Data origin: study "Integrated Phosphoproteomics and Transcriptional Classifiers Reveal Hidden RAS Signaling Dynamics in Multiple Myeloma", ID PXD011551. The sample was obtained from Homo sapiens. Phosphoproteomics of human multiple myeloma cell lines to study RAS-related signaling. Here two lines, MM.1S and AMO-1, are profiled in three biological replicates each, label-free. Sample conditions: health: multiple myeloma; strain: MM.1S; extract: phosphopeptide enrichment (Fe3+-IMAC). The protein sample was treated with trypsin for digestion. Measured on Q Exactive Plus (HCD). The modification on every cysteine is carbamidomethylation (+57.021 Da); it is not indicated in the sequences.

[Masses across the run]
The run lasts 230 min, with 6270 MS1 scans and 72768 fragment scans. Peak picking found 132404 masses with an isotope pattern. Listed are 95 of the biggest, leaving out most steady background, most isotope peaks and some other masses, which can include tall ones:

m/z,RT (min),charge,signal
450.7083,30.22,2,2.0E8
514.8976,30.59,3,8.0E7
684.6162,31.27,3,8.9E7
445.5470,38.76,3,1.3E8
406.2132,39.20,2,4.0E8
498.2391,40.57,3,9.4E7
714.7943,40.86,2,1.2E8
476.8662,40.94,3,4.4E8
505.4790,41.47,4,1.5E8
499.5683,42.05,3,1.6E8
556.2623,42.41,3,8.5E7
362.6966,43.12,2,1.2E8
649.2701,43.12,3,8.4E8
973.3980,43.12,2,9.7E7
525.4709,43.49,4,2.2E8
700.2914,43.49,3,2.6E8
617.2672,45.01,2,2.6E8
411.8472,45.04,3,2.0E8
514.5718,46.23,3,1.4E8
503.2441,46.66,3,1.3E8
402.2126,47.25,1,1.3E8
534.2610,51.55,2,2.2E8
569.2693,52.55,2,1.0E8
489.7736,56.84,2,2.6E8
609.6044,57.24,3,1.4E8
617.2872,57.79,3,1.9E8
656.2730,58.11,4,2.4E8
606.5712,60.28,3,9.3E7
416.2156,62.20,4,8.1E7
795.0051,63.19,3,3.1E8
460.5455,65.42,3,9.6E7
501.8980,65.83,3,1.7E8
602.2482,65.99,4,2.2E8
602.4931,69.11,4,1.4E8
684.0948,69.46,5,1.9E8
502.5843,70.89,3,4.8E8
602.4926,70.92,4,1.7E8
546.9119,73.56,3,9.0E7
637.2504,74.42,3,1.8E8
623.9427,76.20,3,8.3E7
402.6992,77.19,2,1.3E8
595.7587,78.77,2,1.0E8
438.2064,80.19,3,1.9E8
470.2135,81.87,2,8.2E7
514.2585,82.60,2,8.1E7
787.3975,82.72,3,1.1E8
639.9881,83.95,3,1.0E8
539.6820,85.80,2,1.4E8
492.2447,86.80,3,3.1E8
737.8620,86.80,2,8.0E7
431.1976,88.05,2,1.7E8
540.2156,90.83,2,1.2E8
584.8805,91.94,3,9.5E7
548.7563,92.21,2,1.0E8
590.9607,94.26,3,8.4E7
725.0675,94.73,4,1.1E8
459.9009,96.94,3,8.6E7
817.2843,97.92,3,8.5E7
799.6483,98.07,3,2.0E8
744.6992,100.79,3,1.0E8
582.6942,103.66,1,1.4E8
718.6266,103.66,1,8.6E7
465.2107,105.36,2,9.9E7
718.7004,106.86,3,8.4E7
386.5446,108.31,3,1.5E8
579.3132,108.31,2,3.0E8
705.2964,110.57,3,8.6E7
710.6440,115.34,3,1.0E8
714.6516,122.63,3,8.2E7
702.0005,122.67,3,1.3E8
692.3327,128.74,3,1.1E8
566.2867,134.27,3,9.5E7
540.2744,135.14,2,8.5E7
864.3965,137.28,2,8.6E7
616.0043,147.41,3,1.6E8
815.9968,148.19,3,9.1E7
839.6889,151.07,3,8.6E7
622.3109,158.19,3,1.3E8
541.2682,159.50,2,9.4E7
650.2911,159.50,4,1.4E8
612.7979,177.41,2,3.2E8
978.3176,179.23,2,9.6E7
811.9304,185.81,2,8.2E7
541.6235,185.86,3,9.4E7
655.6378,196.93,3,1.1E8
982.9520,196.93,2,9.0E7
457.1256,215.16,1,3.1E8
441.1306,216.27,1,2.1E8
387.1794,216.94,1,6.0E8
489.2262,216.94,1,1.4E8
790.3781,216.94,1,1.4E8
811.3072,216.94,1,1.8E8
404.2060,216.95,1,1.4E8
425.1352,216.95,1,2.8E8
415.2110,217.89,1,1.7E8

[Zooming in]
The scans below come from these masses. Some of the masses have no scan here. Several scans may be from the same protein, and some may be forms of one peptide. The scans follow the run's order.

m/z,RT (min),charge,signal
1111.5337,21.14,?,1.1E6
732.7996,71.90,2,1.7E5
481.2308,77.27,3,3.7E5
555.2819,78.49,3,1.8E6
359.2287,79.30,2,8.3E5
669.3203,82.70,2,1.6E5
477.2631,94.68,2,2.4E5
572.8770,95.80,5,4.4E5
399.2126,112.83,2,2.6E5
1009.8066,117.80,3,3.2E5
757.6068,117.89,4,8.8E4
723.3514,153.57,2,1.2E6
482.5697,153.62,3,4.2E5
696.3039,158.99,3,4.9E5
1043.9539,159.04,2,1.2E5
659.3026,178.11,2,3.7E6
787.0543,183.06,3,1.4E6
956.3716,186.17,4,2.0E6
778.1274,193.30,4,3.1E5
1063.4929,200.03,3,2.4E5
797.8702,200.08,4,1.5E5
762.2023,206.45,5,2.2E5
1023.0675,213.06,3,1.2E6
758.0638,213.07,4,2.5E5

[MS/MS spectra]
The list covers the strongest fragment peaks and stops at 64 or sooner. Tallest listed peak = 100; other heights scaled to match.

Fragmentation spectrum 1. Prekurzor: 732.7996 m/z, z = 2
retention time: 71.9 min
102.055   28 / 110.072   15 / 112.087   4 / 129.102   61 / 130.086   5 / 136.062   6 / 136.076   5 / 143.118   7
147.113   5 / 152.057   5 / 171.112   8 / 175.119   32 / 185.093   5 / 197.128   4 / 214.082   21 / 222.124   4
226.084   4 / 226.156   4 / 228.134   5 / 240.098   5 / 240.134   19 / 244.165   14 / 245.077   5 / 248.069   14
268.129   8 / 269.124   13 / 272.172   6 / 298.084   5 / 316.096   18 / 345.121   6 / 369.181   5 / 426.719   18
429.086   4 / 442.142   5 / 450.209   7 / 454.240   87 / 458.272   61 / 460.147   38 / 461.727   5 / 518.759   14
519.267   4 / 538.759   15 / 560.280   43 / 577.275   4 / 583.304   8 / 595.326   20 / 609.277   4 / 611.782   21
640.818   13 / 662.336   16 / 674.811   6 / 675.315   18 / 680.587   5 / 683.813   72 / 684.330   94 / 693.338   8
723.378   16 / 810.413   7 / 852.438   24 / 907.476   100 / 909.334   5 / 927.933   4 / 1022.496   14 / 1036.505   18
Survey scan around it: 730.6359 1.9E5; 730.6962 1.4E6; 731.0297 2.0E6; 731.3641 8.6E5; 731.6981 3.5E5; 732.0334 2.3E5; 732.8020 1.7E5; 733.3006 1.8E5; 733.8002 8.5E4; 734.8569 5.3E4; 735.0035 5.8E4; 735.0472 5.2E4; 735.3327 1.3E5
Ions assigned: 175.119 (y1 +R) | 458.272 (y4 +PSV) | 595.326 (y5 +H) | 723.378 (y7 +GA) | 810.413 (y8 +S) | 907.476 (y9 +P) | 454.240 (y9^2) | 1022.496 (y10 +D) | 577.275 (y11^2 +M) | 611.782 (y12-H3PO4^2) | 214.082 (b3-H3PO4) | 345.121 (b4-H3PO4) | 460.147 (b5-H3PO4) | 909.334 (b10-H3PO4) | 683.813 (precursor-H3PO4^2) | 185.093 (int. PS) | 450.209 (int. PSGAH) | 110.072 (H immonium) | 112.087 (R-NH3 immonium)
Match: SGS[Phospho]MDPSGAHPSVR
Probability: 0.95
Competing matches: S[Phospho]GSMDPSGAHPSVR, probability 0.05
The site of the modification is ambiguous.

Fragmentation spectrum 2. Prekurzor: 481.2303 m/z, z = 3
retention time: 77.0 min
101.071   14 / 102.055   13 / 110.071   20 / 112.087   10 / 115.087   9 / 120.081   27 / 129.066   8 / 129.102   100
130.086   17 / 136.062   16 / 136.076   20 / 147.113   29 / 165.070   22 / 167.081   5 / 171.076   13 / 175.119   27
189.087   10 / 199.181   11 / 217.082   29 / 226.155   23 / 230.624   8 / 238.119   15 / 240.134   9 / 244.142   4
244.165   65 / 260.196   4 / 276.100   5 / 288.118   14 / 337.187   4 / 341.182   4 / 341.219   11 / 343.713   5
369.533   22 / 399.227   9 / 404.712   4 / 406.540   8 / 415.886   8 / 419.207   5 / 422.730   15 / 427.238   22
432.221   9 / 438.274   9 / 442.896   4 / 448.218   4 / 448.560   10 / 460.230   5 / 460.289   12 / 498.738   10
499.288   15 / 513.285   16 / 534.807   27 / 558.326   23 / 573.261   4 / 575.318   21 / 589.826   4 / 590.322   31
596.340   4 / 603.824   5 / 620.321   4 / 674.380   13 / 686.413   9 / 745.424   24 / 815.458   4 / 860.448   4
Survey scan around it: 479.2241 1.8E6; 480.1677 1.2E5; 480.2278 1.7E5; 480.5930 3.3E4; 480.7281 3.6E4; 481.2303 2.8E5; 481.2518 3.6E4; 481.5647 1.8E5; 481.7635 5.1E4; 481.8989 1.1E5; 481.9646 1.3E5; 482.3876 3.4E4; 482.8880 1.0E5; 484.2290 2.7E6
Ions assigned: 147.113 (y1 +K) | 244.165 (y2 +P) | 558.326 (y6) | 686.413 (y7 +K) | 343.713 (y7^2) | 815.458 (y8 +E) | 432.221 (y12^3) | 276.100 (b2 +M[Oxidation]Q) | 129.102 (y1-H2O) | 130.086 (y1-NH3) | 226.155 (y2-H2O) | 399.227 (y8-H2O^2) | 499.288 (y10-H3PO4^2) | 534.807 (y11-H3PO4^2) | 101.071 (Q immonium) | 102.055 (E immonium)
Match: M[Oxidation]QAS[Phospho]IEKGGSLPK
Probability: 0.99
Competing matches: -

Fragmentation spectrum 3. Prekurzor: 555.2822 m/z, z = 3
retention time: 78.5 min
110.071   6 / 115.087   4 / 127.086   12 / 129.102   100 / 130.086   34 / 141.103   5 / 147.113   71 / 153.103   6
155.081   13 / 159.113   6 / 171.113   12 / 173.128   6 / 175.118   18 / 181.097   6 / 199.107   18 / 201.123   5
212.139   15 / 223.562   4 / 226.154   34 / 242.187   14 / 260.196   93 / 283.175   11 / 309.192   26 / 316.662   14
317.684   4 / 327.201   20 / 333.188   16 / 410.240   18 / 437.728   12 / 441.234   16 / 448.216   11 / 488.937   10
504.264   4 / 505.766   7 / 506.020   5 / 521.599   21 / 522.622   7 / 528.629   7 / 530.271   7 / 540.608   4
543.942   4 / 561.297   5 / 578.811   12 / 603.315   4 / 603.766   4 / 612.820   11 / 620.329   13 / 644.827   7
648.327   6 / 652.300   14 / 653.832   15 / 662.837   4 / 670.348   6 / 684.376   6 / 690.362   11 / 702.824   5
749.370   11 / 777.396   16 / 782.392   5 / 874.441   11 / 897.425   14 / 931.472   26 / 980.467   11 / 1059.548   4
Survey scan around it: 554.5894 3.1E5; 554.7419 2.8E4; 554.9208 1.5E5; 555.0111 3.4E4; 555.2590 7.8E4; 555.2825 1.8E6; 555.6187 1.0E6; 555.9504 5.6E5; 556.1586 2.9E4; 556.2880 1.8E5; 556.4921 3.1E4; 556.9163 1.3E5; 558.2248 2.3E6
Ions assigned: 147.113 (y1 +K) | 260.196 (y2 +I) | 504.264 (y4 +ED) | 690.362 (y6 +SV) | 777.396 (y7 +S) | 874.441 (y8 +P) | 437.728 (y8^2) | 931.472 (y9 +G) | 1059.548 (y10 +K) | 578.811 (y11^2 +P) | 521.599 (y14^3 +PKT[Phospho]) | 199.107 (b2 +TP) | 327.201 (b3 +K) | 702.824 (b13^2) | 129.102 (y1-H2O) | 130.086 (y1-NH3) | 242.187 (y2-H2O) | 620.329 (y12-H3PO4^2) | 684.376 (y13-H3PO4^2) | 181.097 (b2-H2O) | 309.192 (b3-H2O) | 410.240 (b4-H3PO4) | 653.832 (b13-H3PO4^2) | 171.113 (a2) | 522.622 (precursor-H3PO4^3) | 127.086 (int. GP-CO) | 155.081 (int. GP) | 226.154 (int. PK) | 283.175 (int. PKG)
Match: TPKT[Phospho]PKGPSSVEDIK
Probability: 0.98
Competing matches: -

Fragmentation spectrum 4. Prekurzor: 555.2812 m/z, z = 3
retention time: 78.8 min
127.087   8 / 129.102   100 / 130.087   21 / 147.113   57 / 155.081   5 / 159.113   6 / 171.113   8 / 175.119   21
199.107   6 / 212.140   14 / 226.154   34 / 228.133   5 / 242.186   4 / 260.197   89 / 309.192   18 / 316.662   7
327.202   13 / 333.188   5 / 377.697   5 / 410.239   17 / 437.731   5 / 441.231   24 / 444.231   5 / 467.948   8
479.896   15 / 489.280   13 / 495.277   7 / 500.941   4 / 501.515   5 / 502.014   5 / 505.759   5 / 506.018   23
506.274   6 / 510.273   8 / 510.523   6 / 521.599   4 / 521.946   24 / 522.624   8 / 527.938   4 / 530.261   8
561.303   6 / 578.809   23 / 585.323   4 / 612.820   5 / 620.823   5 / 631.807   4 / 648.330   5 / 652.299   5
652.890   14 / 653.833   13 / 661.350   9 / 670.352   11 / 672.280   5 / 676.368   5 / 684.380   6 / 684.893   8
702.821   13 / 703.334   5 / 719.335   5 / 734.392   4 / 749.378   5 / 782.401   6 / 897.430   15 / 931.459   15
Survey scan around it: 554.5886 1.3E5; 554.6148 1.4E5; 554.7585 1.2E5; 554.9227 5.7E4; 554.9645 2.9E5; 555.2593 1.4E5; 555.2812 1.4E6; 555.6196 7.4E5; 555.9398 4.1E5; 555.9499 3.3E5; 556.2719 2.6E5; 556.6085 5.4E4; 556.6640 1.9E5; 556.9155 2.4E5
The same precursor as scan 3 and at about the same time. Recurring here: scan 3's b3, b13^2, y1, y2, y8^2, y9, y11^2 and y14^3.
Ions assigned: 147.113 (y1 +K) | 260.197 (y2 +I) | 437.731 (y8^2) | 931.459 (y9 +G) | 578.809 (y11^2 +PK) | 521.599 (y14^3 +PKT[Phospho]) | 199.107 (b2 +TP) | 327.202 (b3 +K) | 702.821 (b13^2) | 129.102 (y1-H2O) | 130.087 (y1-NH3) | 242.186 (y2-H2O) | 585.323 (y5-H2O) | 684.380 (y13-H3PO4^2) | 309.192 (b3-H2O) | 410.239 (b4-H3PO4) | 653.833 (b13-H3PO4^2) | 171.113 (a2) | 522.624 (precursor-H3PO4^3)
Match: TPKT[Phospho]PKGPSSVEDIK
Probability: 0.95
Competing matches: -

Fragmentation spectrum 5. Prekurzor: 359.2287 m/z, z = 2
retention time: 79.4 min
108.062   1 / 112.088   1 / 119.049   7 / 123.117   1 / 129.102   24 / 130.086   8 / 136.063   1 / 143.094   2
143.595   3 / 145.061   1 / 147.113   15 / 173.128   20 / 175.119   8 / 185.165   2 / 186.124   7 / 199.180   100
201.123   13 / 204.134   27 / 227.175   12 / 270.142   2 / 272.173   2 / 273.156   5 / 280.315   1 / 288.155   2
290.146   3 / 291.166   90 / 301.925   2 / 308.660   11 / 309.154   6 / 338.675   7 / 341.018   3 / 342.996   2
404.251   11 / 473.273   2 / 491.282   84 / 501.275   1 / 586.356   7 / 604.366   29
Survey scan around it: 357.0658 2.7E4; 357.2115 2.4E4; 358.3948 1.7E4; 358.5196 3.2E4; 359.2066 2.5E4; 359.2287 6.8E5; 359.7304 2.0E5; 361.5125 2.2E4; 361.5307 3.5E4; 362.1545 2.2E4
Ions assigned: 147.113 (y1 +K) | 204.134 (y2 +G) | 291.166 (y3 +S) | 404.251 (y4 +I) | 491.282 (y5 +S) | 604.366 (y6 +L) | 227.175 (b2 +LL) | 129.102 (y1-H2O) | 130.086 (y1-NH3) | 186.124 (y2-H2O) | 273.156 (y3-H2O) | 473.273 (y5-H2O) | 586.356 (y6-H2O) | 199.180 (a2) | 145.061 (int. SG) | 173.128 (int. LS-CO) | 201.123 (int. LS) | 288.155 (int. SIS)
Match: LLSISGK
Probability: 0.80
Competing matches: LLSLSGK, probability 0.15
These differ only by I and L, which have the same mass.

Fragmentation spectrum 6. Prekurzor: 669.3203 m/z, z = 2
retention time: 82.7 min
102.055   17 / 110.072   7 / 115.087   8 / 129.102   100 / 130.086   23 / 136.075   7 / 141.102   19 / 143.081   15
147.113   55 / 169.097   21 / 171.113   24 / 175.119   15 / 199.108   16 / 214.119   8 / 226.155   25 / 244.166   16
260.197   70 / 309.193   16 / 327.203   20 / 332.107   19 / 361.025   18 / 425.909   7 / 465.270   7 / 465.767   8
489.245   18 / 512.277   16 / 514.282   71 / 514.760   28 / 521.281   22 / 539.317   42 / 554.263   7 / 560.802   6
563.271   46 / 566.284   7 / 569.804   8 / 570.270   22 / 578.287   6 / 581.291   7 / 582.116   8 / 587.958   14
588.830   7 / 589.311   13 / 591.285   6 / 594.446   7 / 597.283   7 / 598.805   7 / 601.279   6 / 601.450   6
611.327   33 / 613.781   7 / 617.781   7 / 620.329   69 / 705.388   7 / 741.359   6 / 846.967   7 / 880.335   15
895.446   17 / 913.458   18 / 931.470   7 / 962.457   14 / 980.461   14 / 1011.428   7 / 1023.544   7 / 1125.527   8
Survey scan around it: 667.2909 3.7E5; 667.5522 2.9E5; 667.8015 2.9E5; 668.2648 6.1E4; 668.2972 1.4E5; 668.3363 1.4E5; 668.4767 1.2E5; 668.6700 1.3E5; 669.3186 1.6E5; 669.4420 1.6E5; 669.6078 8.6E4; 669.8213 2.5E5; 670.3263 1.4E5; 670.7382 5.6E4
Compared with scan 4, this peptide measures about 326.20 Da lighter. Recurring here: scan 4's b2, b3, y1 and y2.
Ions assigned: 147.113 (y1 +K) | 260.197 (y2 +I) | 570.270 (y10^2) | 199.108 (b2 +TP) | 327.203 (b3 +K) | 129.102 (y1-H2O) | 130.086 (y1-NH3) | 913.458 (y9-H3PO4) | 521.281 (y10-H3PO4^2) | 569.804 (y11-H3PO4^2) | 309.193 (b3-H2O) | 980.461 (b10-H3PO4) | 171.113 (a2) | 620.329 (precursor-H3PO4^2) | 102.055 (E immonium)
Match: TPKGPS[Phospho]SVEDIK
Probability: 0.70
Competing matches: TPKGPSS[Phospho]VEDIK, probability 0.20
The site of the modification is ambiguous.

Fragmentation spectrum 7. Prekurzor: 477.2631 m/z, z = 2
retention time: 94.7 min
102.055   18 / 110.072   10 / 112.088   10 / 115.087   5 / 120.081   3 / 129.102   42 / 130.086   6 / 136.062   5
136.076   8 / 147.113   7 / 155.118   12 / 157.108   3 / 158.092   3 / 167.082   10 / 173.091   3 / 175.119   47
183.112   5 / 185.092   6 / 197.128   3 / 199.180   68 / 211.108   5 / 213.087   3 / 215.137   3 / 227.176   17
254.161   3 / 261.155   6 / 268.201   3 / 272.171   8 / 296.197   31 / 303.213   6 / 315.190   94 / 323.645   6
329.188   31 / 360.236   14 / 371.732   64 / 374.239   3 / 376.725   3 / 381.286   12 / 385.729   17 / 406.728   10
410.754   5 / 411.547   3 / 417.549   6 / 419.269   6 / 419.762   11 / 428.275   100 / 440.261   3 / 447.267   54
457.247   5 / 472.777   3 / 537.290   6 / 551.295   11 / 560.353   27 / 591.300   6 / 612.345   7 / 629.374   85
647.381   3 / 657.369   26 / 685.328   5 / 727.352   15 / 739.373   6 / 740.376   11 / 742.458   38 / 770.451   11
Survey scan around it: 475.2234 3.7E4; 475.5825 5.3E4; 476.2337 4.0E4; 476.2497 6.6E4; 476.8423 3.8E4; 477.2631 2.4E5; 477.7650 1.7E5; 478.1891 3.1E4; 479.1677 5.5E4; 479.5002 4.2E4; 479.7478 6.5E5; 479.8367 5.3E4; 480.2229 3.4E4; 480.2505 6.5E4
Ions assigned: 175.119 (y1 +R) | 303.213 (y2 +K) | 360.236 (y3 +G) | 447.267 (y4 +S) | 560.353 (y5 +I) | 727.352 (y6 +S[Phospho]) | 227.176 (b2 +LL) | 157.108 (y1-H2O) | 158.092 (y1-NH3) | 629.374 (y6-H3PO4) | 315.190 (y6-H3PO4^2) | 742.458 (y7-H3PO4) | 371.732 (y7-H3PO4^2) | 296.197 (b3-H3PO4) | 199.180 (a2) | 428.275 (precursor-H3PO4^2) | 112.088 (R-NH3 immonium)
Match: LLS[Phospho]ISGKR
Probability: 0.99
Competing matches: -

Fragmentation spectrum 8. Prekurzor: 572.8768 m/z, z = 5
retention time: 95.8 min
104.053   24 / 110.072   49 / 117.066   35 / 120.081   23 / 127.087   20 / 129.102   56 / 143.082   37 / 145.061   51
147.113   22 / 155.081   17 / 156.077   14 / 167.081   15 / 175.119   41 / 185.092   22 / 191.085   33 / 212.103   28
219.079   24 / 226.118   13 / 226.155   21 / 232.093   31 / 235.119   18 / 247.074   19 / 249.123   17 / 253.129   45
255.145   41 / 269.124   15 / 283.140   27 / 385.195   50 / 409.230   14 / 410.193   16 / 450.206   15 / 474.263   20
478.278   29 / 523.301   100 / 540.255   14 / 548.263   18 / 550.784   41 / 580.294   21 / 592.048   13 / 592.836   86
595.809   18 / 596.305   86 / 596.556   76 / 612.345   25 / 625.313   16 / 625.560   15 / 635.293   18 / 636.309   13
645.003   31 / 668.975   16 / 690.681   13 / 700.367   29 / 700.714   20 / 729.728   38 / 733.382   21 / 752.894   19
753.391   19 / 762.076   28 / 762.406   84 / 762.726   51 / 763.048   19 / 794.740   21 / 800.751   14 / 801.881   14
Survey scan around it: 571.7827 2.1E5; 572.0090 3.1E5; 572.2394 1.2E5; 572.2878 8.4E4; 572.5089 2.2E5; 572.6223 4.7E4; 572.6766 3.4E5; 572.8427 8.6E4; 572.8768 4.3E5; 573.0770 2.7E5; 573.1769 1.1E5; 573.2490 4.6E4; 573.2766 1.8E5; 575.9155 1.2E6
Ions assigned: 175.119 (y1 +R) | 409.230 (y3 +PH) | 592.836 (y10^2) | 794.740 (y21^3) | 145.061 (b2 +SG) | 232.093 (b3 +S) | 117.066 (a2) | 104.053 (M immonium) | 110.072 (H immonium)
Match: SGSMDPS[Phospho]GAHPSVRQTPSRQPPLPHR isolated at M+1
Probability: 0.20
Competing matches: SGSMDPSGAHPSVRQT[Phospho]PSRQPPLPHR isolated at M+1, probability 0.20; SGSMDPSGAHPS[Phospho]VRQTPSRQPPLPHR isolated at M+1, probability 0.15
The site of the modification is ambiguous.

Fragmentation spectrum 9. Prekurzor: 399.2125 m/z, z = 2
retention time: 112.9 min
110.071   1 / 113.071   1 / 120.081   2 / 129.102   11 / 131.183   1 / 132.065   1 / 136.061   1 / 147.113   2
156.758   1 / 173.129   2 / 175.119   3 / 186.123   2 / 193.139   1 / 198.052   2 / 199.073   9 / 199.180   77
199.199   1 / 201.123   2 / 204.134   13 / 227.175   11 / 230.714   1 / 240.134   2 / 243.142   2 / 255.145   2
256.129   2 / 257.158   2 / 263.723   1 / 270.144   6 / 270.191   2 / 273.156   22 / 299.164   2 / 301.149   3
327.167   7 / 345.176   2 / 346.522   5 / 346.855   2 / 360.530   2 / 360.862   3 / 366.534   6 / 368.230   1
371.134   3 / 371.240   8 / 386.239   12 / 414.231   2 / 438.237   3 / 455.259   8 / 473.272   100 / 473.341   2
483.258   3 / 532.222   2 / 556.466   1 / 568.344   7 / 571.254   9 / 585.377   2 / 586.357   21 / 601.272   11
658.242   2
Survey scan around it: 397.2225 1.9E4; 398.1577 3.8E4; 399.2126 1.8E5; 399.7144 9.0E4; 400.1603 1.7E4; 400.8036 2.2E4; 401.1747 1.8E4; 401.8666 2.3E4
Compared with scan 7, this peptide measures about 156.10 Da lighter. Shared peaks include scan 7's b2. Shifted by that mass: scan 7's y2 to 147.113 (y1 here), y3 to 204.134 (y2 here), y6 to 571.254 (y5 here).
Ions assigned: 147.113 (y1 +K) | 204.134 (y2 +G) | 371.134 (y3 +S[Phospho]) | 571.254 (y5 +SI) | 227.175 (b2 +LL) | 129.102 (y1-H2O) | 186.123 (y2-H2O) | 273.156 (y3-H3PO4) | 386.239 (y4-H3PO4) | 473.272 (y5-H3PO4) | 586.357 (y6-H3PO4) | 199.180 (a2) | 173.129 (int. LS-CO) | 201.123 (int. LS)
Match: LLSIS[Phospho]GK
Probability: 0.80
Competing matches: LLSLS[Phospho]GK, probability 0.15
These differ only by I and L, which have the same mass.

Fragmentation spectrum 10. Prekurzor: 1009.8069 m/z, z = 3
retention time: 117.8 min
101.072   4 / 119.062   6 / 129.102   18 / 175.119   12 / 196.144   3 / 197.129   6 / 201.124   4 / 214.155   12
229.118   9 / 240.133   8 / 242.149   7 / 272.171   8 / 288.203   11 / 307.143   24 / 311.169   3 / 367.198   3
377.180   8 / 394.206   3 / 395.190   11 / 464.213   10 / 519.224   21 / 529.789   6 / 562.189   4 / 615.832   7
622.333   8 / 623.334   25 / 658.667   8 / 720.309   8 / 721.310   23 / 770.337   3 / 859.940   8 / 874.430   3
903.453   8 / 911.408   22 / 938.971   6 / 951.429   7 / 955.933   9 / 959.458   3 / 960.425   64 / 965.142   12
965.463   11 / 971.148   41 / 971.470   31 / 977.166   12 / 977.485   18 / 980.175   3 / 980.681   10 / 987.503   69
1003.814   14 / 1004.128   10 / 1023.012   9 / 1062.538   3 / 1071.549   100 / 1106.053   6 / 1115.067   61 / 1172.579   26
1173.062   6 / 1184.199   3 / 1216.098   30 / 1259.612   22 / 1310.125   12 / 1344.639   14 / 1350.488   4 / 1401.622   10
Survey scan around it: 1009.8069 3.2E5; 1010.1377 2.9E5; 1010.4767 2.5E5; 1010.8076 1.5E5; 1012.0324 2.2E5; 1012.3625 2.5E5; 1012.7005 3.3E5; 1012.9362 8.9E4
Ions assigned: 175.119 (y1 +R) | 529.789 (y9^2) | 615.832 (y11^2 +TA) | 859.940 (y16^2) | 903.453 (y17^2 +S) | 938.971 (y18^2 +A) | 987.503 (y19^2 +P) | 1023.012 (y20^2 +A) | 1071.549 (y21^2 +P) | 1115.067 (y22^2 +S) | 1172.579 (y23^2 +D) | 1216.098 (y24^2 +S) | 1259.612 (y25^2 +S) | 1310.125 (y26^2 +T) | 242.149 (b2 +QL) | 1062.538 (y21-H2O^2) | 1106.053 (y22-H2O^2) | 1344.639 (y27-H3PO4^2) | 311.169 (b3-H3PO4) | 101.072 (a1) | 214.155 (a2) | 1003.814 (precursor-H2O^3) | 1004.128 (precursor-NH3^3) | 197.129 (int. PV) | 201.124 (int. VT) | 240.133 (int. APA)
Match: QLS[Phospho]TSSDSPAPASSSSQVTASTSQQPVRR
Probability: 0.85
Competing matches: QLST[Phospho]SSDSPAPASSSSQVTASTSQQPVRR, probability 0.10
The site of the modification is ambiguous.

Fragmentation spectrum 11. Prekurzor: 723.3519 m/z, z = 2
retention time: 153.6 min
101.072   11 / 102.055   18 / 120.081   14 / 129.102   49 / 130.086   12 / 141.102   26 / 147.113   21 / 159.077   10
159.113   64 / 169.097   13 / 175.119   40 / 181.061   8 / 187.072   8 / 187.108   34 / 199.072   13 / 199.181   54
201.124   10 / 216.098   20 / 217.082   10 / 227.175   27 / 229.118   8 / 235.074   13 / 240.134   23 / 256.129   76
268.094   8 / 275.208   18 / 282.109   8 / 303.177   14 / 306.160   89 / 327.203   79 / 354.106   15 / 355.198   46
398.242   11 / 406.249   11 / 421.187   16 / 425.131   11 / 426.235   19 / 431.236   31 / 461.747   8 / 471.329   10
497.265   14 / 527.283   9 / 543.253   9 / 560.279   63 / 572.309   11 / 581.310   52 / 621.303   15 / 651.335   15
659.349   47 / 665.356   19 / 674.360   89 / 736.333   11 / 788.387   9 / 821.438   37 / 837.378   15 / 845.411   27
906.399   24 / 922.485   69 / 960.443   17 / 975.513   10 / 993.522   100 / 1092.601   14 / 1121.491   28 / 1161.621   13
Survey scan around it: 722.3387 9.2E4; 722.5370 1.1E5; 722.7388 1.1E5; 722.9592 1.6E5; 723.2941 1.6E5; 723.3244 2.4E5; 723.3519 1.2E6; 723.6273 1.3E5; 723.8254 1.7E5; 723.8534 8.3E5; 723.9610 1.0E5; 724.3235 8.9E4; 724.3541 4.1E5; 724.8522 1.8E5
Ions assigned: 147.113 (y1 +K) | 275.208 (y2 +K) | 406.249 (y3 +M) | 651.335 (y5 +NM) | 821.438 (y7 +GL) | 922.485 (y8 +T) | 461.747 (y8^2) | 993.522 (y9 +A) | 497.265 (y9^2) | 1092.601 (y10 +V) | 187.108 (b2 +SV) | 354.106 (b3 +S[Phospho]) | 129.102 (y1-H2O) | 130.086 (y1-NH3) | 975.513 (y9-H2O) | 1161.621 (y11-H3PO4) | 581.310 (y11-H3PO4^2) | 169.097 (b2-H2O) | 256.129 (b3-H3PO4) | 355.198 (b4-H3PO4) | 426.235 (b5-H3PO4) | 527.283 (b6-H3PO4) | 159.113 (a2) | 674.360 (precursor-H3PO4^2) | 159.077 (int. TG)
Match: SVS[Phospho]VATGLNMMKK
Probability: 0.99
Competing matches: -

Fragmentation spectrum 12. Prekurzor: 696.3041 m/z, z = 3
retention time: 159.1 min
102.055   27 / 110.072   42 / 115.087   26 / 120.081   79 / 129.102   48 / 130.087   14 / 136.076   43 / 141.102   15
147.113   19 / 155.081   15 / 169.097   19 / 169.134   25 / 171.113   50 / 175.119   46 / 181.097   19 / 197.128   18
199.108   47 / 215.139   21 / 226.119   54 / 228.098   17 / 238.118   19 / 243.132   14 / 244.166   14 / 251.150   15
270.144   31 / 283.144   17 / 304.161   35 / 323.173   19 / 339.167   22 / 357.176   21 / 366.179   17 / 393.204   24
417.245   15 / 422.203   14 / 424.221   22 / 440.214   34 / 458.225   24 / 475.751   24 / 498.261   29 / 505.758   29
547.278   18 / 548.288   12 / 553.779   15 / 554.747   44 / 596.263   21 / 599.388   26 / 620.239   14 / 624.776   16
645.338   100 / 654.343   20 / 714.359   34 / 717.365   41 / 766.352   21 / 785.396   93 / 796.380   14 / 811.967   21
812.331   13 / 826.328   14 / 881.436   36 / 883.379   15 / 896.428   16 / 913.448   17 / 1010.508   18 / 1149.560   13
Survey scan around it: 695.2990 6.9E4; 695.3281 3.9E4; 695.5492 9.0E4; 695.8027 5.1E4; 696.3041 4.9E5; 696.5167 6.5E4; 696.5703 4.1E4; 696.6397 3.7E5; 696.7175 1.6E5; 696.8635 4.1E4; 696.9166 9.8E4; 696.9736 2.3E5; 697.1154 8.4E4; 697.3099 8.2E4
Ions assigned: 175.119 (y1 +R) | 304.161 (y2 +E) | 417.245 (y3 +I) | 548.288 (y4 +M) | 645.338 (y5 +P) | 323.173 (y5^2) | 812.331 (y6 +S[Phospho]) | 883.379 (y7 +A) | 554.747 (y9^2 +PQ) | 199.108 (b2 +TP) | 270.144 (b3 +A) | 357.176 (b4 +S) | 458.225 (b5 +T) | 654.343 (b7 +PV) | 714.359 (y6-H3PO4) | 785.396 (y7-H3PO4) | 393.204 (y7-H3PO4^2) | 913.448 (y8-H3PO4) | 1010.508 (y9-H3PO4) | 505.758 (y9-H3PO4^2) | 596.263 (y10-H3PO4^2) | 624.776 (y11-H3PO4^2) | 766.352 (y14-H3PO4^2) | 181.097 (b2-H2O) | 339.167 (b4-H2O) | 440.214 (b5-H2O) | 881.436 (b10-H3PO4) | 171.113 (a2) | 141.102 (int. PA-CO) | 169.097 (int. PA) | 169.134 (int. PV-CO) | 197.128 (int. PV) | 215.139 (int. IE-CO) | 226.119 (int. PQ) | 243.132 (int. IE) | 102.055 (E immonium)
Match: TPASTPVSGT[Phospho]PQAS[Phospho]PMIER
Probability: 0.90
Competing matches: TPASTPVS[Phospho]GTPQAS[Phospho]PMIER, probability 0.05
The site of the modification is ambiguous.

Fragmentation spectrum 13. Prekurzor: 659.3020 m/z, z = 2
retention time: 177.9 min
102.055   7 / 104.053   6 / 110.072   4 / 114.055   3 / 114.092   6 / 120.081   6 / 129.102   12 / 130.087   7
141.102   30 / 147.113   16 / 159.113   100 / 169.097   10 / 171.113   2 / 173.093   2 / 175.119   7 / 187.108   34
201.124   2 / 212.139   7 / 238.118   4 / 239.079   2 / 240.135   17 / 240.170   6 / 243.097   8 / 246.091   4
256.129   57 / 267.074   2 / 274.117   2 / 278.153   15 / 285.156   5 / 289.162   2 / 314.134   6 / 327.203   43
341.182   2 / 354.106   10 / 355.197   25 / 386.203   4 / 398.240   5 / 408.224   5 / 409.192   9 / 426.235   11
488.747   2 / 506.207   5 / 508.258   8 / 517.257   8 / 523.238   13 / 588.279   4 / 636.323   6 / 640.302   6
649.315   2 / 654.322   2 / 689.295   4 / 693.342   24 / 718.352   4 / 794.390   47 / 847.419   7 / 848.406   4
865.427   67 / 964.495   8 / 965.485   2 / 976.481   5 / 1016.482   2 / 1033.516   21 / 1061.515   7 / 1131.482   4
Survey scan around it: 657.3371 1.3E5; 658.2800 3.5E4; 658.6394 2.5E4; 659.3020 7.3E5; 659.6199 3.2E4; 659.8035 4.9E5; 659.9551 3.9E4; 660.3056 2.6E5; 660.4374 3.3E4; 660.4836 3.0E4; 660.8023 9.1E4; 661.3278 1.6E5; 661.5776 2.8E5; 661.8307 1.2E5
Relative to scan 11, this peptide measures about 128.10 Da lighter. The peaks in common include scan 11's b2, b3 and y1. Shifted by that mass: that scan's y3 to 278.153 (y2 here), y5 to 523.238 (y4 here), y7 to 693.342 (y6 here), y8 to 794.390 (y7 here), y9 to 865.427 (y8 here).
Ions assigned: 147.113 (y1 +K) | 278.153 (y2 +M) | 409.192 (y3 +M) | 523.238 (y4 +N) | 636.323 (y5 +L) | 693.342 (y6 +G) | 794.390 (y7 +T) | 865.427 (y8 +A) | 964.495 (y9 +V) | 187.108 (b2 +SV) | 354.106 (b3 +S[Phospho]) | 129.102 (y1-H2O) | 130.087 (y1-NH3) | 847.419 (y8-H2O) | 848.406 (y8-NH3) | 1033.516 (y10-H3PO4) | 517.257 (y10-H3PO4^2) | 169.097 (b2-H2O) | 256.129 (b3-H3PO4) | 355.197 (b4-H3PO4) | 426.235 (b5-H3PO4) | 159.113 (a2) | 171.113 (int. VA) | 173.093 (int. AT) | 239.079 (int. VS[Phospho]-CO) | 246.091 (int. NM) | 267.074 (int. VS[Phospho]) | 285.156 (int. GLN) | 386.203 (int. TGLN) | 104.053 (M immonium)
Match: SVS[Phospho]VATGLNMMK
Probability: 0.99
Competing matches: -

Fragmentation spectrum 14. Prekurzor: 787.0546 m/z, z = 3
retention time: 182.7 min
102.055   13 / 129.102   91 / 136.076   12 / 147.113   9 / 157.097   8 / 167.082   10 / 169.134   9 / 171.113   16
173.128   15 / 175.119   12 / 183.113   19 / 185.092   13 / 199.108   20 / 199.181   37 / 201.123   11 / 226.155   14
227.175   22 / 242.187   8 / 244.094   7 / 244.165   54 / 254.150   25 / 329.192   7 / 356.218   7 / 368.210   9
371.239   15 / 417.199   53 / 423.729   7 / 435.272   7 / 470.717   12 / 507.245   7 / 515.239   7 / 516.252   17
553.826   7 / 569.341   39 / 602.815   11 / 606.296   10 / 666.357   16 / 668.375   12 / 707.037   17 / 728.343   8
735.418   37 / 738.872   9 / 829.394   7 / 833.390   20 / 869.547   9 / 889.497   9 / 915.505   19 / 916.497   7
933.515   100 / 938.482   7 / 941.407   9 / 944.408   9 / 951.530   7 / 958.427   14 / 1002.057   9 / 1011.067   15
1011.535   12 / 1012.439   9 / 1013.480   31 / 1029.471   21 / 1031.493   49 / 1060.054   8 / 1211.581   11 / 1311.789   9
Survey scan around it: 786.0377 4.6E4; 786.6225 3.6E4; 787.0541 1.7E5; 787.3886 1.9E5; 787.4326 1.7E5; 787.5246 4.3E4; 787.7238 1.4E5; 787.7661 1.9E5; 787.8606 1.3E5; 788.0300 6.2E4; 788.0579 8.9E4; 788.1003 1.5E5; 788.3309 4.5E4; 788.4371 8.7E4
Ions assigned: 175.119 (y1 +R) | 371.239 (y3 +PV) | 569.341 (y5 +PT) | 833.390 (y7 +PS[Phospho]) | 417.199 (y7^2) | 1031.493 (y9 +PT) | 516.252 (y9^2) | 227.175 (b2 +LL) | 356.218 (b3 +E) | 728.343 (b6 +ENE) | 829.394 (b7 +T) | 958.427 (b8 +E) | 1029.471 (b9 +A) | 735.418 (y7-H3PO4) | 368.210 (y7-H3PO4^2) | 933.515 (y9-H3PO4) | 1013.480 (y9-H2O) | 507.245 (y9-H2O^2) | 941.407 (b8-NH3) | 1012.439 (b9-NH3) | 1211.581 (b11-H2O) | 199.181 (a2) | 171.113 (int. AV) | 173.128 (int. VT-CO) | 183.113 (int. VT-H2O) | 199.108 (int. PT) | 201.123 (int. VT) | 244.094 (int. EN) | 102.055 (E immonium)
Match: LLEENETEAVTVPTPS[Phospho]PTPVR
Probability: 0.99
Competing matches: -

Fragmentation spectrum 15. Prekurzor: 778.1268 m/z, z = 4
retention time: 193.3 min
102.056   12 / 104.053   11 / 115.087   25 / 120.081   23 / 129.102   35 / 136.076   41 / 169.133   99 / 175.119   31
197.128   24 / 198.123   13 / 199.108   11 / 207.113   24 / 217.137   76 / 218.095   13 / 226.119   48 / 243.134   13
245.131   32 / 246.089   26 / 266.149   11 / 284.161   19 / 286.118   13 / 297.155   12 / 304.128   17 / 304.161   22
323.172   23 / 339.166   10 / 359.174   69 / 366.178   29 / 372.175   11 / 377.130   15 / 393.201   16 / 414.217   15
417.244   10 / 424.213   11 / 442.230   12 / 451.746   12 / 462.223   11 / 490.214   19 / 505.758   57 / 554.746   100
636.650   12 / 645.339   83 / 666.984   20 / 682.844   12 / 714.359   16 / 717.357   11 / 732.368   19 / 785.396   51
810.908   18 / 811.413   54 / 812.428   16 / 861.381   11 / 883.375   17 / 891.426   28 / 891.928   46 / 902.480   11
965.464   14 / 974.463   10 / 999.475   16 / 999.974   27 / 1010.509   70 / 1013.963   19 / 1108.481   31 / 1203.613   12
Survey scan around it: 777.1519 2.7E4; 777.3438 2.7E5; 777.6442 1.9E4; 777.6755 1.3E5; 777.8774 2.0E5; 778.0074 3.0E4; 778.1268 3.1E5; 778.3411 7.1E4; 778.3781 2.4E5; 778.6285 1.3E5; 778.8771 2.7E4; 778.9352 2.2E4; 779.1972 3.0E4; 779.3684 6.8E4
Ions assigned: 175.119 (y1 +R) | 304.161 (y2 +E) | 417.244 (y3 +I) | 645.339 (y5 +PM) | 323.172 (y5^2) | 883.375 (y7 +AS[Phospho]) | 1108.481 (y9 +PQ) | 554.746 (y9^2) | 245.131 (b2 +IM) | 359.174 (b3 +N) | 490.214 (b4 +M) | 861.381 (b7 +IEE) | 974.463 (b8 +I) | 1203.613 (b10 +KT) | 714.359 (y6-H3PO4) | 785.396 (y7-H3PO4) | 393.201 (y7-H3PO4^2) | 1010.509 (y9-H3PO4) | 505.758 (y9-H3PO4^2) | 217.137 (a2) | 462.223 (a4) | 169.133 (int. PV-CO) | 197.128 (int. PV) | 198.123 (int. PQ-CO) | 199.108 (int. TP) | 218.095 (int. MN-CO) | 226.119 (int. PQ) | 243.134 (int. IE) | 246.089 (int. MN) | 266.149 (int. PVS-H2O) | 284.161 (int. PVS) | 297.155 (int. PQA) | 372.175 (int. IEE) | 377.130 (int. MNM) | 442.230 (int. PVSGT) | 102.056 (E immonium) | 104.053 (M immonium)
Match: IMNMIEEIKTPASTPVSGTPQAS[Phospho]PMIER isolated at M+1
Probability: 0.90
Competing matches: -

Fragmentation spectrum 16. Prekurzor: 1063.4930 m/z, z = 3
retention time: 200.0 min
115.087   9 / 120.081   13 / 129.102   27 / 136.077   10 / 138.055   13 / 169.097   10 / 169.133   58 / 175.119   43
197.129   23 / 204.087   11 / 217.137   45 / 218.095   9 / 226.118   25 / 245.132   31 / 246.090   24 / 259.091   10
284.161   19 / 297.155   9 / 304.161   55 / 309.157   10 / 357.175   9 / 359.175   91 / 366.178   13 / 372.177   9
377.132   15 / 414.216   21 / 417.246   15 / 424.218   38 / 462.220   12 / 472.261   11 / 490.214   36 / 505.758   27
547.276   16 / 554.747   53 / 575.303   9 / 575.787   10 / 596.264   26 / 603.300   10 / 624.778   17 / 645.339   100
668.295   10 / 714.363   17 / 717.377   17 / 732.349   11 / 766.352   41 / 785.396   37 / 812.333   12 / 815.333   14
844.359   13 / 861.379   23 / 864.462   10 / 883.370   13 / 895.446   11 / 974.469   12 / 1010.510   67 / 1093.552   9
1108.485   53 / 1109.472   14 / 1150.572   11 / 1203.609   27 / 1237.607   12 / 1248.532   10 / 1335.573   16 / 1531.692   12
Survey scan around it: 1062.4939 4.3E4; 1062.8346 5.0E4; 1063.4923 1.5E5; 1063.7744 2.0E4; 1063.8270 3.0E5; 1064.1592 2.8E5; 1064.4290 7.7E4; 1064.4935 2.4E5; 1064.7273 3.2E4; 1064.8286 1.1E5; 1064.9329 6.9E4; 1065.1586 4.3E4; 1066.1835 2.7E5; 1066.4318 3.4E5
Against scan 12, the neutral mass is about 1101.57 Da heavier. The peaks in common include that scan's y1, y2, y3, y5, y6, y7 and y9^2.
Ions assigned: 175.119 (y1 +R) | 304.161 (y2 +E) | 417.246 (y3 +I) | 645.339 (y5 +PM) | 812.333 (y6 +S[Phospho]) | 883.370 (y7 +A) | 1108.485 (y9 +PQ) | 554.747 (y9^2) | 815.333 (y14^2) | 245.132 (b2 +IM) | 359.175 (b3 +N) | 490.214 (b4 +M) | 603.300 (b5 +I) | 732.349 (b6 +E) | 861.379 (b7 +E) | 974.469 (b8 +I) | 1203.609 (b10 +KT) | 714.363 (y6-H3PO4) | 785.396 (y7-H3PO4) | 1010.510 (y9-H3PO4) | 505.758 (y9-H3PO4^2) | 596.264 (y10-H3PO4^2) | 624.778 (y11-H3PO4^2) | 1335.573 (y12-H3PO4) | 668.295 (y12-H3PO4^2) | 1531.692 (y14-H3PO4) | 766.352 (y14-H3PO4^2) | 844.359 (b7-NH3) | 217.137 (a2) | 462.220 (a4) | 575.303 (a5) | 169.097 (int. PA) | 169.133 (int. PV-CO) | 197.129 (int. PV) | 218.095 (int. MN-CO) | 226.118 (int. PQ) | 246.090 (int. MN) | 259.091 (int. EE) | 284.161 (int. PVS) | 297.155 (int. PQA) | 357.175 (int. TPAS) | 372.177 (int. IEE) | 377.132 (int. MNM)
Match: IMNMIEEIKTPASTPVSGT[Phospho]PQAS[Phospho]PMIER
Probability: 0.95
Competing matches: -

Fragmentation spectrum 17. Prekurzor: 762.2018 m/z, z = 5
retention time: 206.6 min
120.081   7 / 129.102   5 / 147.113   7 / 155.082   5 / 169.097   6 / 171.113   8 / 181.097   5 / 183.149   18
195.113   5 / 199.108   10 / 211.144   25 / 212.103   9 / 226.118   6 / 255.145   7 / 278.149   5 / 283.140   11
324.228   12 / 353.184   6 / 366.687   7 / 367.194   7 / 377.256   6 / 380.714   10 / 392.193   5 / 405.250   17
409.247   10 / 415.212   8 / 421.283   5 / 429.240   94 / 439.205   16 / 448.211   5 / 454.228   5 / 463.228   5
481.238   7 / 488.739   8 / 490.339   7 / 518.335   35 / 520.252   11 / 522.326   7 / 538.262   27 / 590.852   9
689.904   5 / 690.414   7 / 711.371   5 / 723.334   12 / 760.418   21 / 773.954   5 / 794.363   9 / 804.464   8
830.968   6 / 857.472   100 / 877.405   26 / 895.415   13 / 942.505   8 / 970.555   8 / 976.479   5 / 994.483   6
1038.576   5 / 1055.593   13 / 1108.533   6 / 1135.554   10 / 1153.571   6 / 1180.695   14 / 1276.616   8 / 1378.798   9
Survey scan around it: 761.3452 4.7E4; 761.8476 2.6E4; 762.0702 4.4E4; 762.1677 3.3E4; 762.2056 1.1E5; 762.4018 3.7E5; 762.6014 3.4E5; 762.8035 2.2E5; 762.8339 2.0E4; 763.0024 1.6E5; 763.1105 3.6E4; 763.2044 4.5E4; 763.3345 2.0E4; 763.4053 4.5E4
Ions assigned: 147.113 (y1 +K) | 760.418 (y8) | 380.714 (y8^2) | 857.472 (y9 +P) | 429.240 (y9^2) | 970.555 (y10 +L) | 1180.695 (y12 +PL) | 590.852 (y12^2) | 1378.798 (y14 +PT) | 689.904 (y14^2) | 773.954 (y16^2 +PA) | 830.968 (y18^2 +GG) | 1153.571 (b11) | 129.102 (y1-H2O) | 538.262 (b6-H3PO4) | 942.505 (b10-H3PO4) | 1055.593 (b11-H3PO4) | 1135.554 (b11-H2O) | 155.082 (int. GP) | 169.097 (int. PA) | 171.113 (int. PT-CO) | 181.097 (int. PT-H2O) | 183.149 (int. PL-CO) | 195.113 (int. PP) | 199.108 (int. PT) | 211.144 (int. PL) | 212.103 (int. GGP) | 226.118 (int. QP) | 283.140 (int. GGPA) | 324.228 (int. PLL) | 353.184 (int. PPSA) | 405.250 (int. PPPL) | 409.247 (int. PTPL) | 421.283 (int. PPLL) | 454.228 (int. PPSAT) | 518.335 (int. PPPLL) | 522.326 (int. PTPLL)
Match: AS[Phospho]PATQPPPLLPPSATGPDATVGGPAPTPLLPPSATASVK
Probability: 0.70
Competing matches: ASPAT[Phospho]QPPPLLPPSATGPDATVGGPAPTPLLPPSATASVK, probability 0.20
The site of the modification is ambiguous.

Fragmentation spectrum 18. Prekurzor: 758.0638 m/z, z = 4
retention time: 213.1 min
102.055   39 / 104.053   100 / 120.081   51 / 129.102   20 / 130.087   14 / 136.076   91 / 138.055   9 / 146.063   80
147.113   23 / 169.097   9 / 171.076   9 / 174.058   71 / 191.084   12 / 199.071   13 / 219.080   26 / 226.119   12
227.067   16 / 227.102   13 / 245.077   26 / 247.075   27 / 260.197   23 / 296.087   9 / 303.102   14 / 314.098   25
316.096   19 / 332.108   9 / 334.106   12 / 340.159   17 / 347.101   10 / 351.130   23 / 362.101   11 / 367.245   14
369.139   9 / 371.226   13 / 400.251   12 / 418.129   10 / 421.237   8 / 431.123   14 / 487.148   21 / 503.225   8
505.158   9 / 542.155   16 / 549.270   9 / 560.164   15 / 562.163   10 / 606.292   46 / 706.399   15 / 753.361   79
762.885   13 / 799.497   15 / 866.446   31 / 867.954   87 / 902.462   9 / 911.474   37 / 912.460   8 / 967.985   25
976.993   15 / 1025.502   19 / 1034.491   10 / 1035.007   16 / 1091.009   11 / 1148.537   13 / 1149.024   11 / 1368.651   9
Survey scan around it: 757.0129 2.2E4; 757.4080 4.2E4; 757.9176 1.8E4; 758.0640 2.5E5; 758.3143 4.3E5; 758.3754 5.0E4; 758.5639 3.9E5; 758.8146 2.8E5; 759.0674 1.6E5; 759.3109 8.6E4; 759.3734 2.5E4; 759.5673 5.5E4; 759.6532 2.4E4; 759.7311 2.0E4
Ions assigned: 147.113 (y1 +K) | 260.197 (y2 +L) | 549.270 (y4 +CE) | 606.292 (y5 +G) | 753.361 (y6 +F) | 866.446 (y7 +L) | 1368.651 (y11) | 762.885 (y12^2 +R) | 867.954 (y14^2 +PL) | 174.058 (b1 +[Acetyl]-M) | 303.102 (b2 +E) | 418.129 (b3 +D) | 505.158 (b4 +S) | 129.102 (y1-H2O) | 130.087 (y1-NH3) | 371.226 (y3-H2O) | 902.462 (y15-H3PO4^2) | 967.985 (y16-H3PO4^2) | 1025.502 (y17-H3PO4^2) | 1091.009 (y18-H3PO4^2) | 1148.537 (y19-H3PO4^2) | 487.148 (b4-H2O) | 146.063 (a1) | 191.084 (int. SM-CO) | 219.080 (int. SM) | 226.119 (int. PQ) | 227.067 (int. ED-H2O) | 245.077 (int. ED) | 247.075 (int. MD) | 314.098 (int. EDS-H2O) | 316.096 (int. DSM-H2O) | 332.108 (int. EDS) | 334.106 (int. DSM) | 347.101 (int. GCE) | 362.101 (int. DMD) | 367.245 (int. PLR) | 503.225 (int. PQNY) | 706.399 (int. PLRPQN) | 102.055 (E immonium) | 104.053 (M immonium) | 120.081 (F immonium) | 136.076 (Y immonium)
Match: [Acetyl]-MEDSMDMDMS[Phospho]PLRPQNYLFGCELK
Probability: 0.98
Competing matches: -

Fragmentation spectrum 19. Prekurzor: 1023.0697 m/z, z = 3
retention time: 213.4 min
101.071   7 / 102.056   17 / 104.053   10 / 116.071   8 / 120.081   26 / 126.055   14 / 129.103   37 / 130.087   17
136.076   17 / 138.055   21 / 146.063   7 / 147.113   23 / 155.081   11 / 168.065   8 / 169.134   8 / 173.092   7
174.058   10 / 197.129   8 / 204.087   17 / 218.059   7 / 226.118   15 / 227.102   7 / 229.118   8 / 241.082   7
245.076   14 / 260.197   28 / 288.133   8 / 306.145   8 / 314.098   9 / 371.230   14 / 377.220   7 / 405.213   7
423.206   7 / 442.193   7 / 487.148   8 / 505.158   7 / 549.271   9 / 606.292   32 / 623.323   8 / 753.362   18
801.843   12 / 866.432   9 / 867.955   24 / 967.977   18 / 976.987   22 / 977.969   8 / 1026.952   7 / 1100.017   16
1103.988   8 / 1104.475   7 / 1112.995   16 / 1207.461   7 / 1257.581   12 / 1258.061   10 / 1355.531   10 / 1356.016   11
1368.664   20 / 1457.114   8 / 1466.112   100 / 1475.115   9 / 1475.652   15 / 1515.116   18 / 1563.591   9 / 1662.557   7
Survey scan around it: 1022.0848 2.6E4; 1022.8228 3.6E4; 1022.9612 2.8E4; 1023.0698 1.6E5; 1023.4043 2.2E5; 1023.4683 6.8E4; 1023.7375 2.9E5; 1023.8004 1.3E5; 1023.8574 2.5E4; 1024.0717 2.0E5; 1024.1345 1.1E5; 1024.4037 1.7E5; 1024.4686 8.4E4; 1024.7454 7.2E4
Against scan 18, the neutral mass is about 37.96 Da heavier. Shared peaks include scan 18's y1, y2, y4, y5, y6, y11 and y14^2.
Ions assigned: 147.113 (y1 +K) | 260.197 (y2 +L) | 549.271 (y4 +CE) | 606.292 (y5 +G) | 753.362 (y6 +F) | 1368.664 (y11) | 867.955 (y14^2 +PLR) | 129.103 (y1-H2O) | 130.087 (y1-NH3) | 371.230 (y3-H2O) | 967.977 (y16-H3PO4^2) | 101.071 (Q immonium) | 102.056 (E immonium) | 104.053 (M immonium) | 120.081 (F immonium) | 136.076 (Y immonium)
Match: MEDS[Phospho]MDMDMS[Phospho]PLRPQNYLFGCELK
Probability: 0.90
Competing matches: -

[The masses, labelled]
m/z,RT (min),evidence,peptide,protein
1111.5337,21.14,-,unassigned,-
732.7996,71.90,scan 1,SGS[Phospho]MDPSGAHPSVR (site uncertain),KHDRBS1
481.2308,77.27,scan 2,M[Oxidation]QAS[Phospho]IEKGGSLPK,NPM1
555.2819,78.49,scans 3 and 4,TPKT[Phospho]PKGPSSVEDIK,NPM1
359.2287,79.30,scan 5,LLSISGK (I or L uncertain),NPM1 (or a close relative)
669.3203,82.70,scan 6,TPKGPS[Phospho]SVEDIK (site uncertain),NPM1
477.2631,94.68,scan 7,LLS[Phospho]ISGKR,NPM1
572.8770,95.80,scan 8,SGSMDPS[Phospho]GAHPSVRQTPSRQPPLPHR isolated at M+1 (only a guess),"KHDRBS1, if the peptide is right"
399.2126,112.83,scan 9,LLSIS[Phospho]GK (I or L uncertain),NPM1 (or a close relative)
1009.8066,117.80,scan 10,QLS[Phospho]TSSDSPAPASSSSQVTASTSQQPVRR (site uncertain),KANSL1
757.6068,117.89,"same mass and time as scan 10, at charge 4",QLS[Phospho]TSSDSPAPASSSSQVTASTSQQPVRR (site uncertain),KANSL1
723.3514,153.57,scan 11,SVS[Phospho]VATGLNMMKK,BAIAP2L1
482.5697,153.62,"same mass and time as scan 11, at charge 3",SVS[Phospho]VATGLNMMKK,BAIAP2L1
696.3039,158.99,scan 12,TPASTPVSGT[Phospho]PQAS[Phospho]PMIER (site uncertain),BAIAP2L1
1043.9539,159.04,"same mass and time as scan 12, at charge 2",TPASTPVSGT[Phospho]PQAS[Phospho]PMIER (site uncertain),BAIAP2L1
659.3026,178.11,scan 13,SVS[Phospho]VATGLNMMK,BAIAP2L1
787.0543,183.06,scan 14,LLEENETEAVTVPTPS[Phospho]PTPVR,BAIAP2L1
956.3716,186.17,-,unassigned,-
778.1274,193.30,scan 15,IMNMIEEIKTPASTPVSGTPQAS[Phospho]PMIER isolated at M+1,BAIAP2L1
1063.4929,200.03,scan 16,IMNMIEEIKTPASTPVSGT[Phospho]PQAS[Phospho]PMIER,BAIAP2L1
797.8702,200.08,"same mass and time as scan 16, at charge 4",IMNMIEEIKTPASTPVSGT[Phospho]PQAS[Phospho]PMIER,BAIAP2L1
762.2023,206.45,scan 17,AS[Phospho]PATQPPPLLPPSATGPDATVGGPAPTPLLPPSATASVK (site uncertain),KHDRBS1
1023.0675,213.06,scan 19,MEDS[Phospho]MDMDMS[Phospho]PLRPQNYLFGCELK,NPM1
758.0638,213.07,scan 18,[Acetyl]-MEDSMDMDMS[Phospho]PLRPQNYLFGCELK,NPM1

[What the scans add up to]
- Scans 1 and 17: 2 peptides of KH domain-containing, RNA-binding, signal transduction-associated protein 1 (KHDRBS1, Q07666). These scans cover residues 18-31 and 57-96 of its 443 residues. Scan 8 may belong here too.
- Scans 2, 3, 4, 5, 6, 7, 9, 18 and 19: 6 peptides of Nucleophosmin (NPM1, P06748). These scans cover residues 1-24, 135-142, 234-248 and 251-263 of its 294 residues. 1 of the peptides could also come from a close relative.
- Scans 11, 12, 13, 14, 15 and 16: 5 peptides of BAR/IMD domain-containing adapter protein 2-like 1 (BAIAP2L1, Q9UHR4). These scans cover residues 239-266, 329-341 and 399-419 of its 511 residues.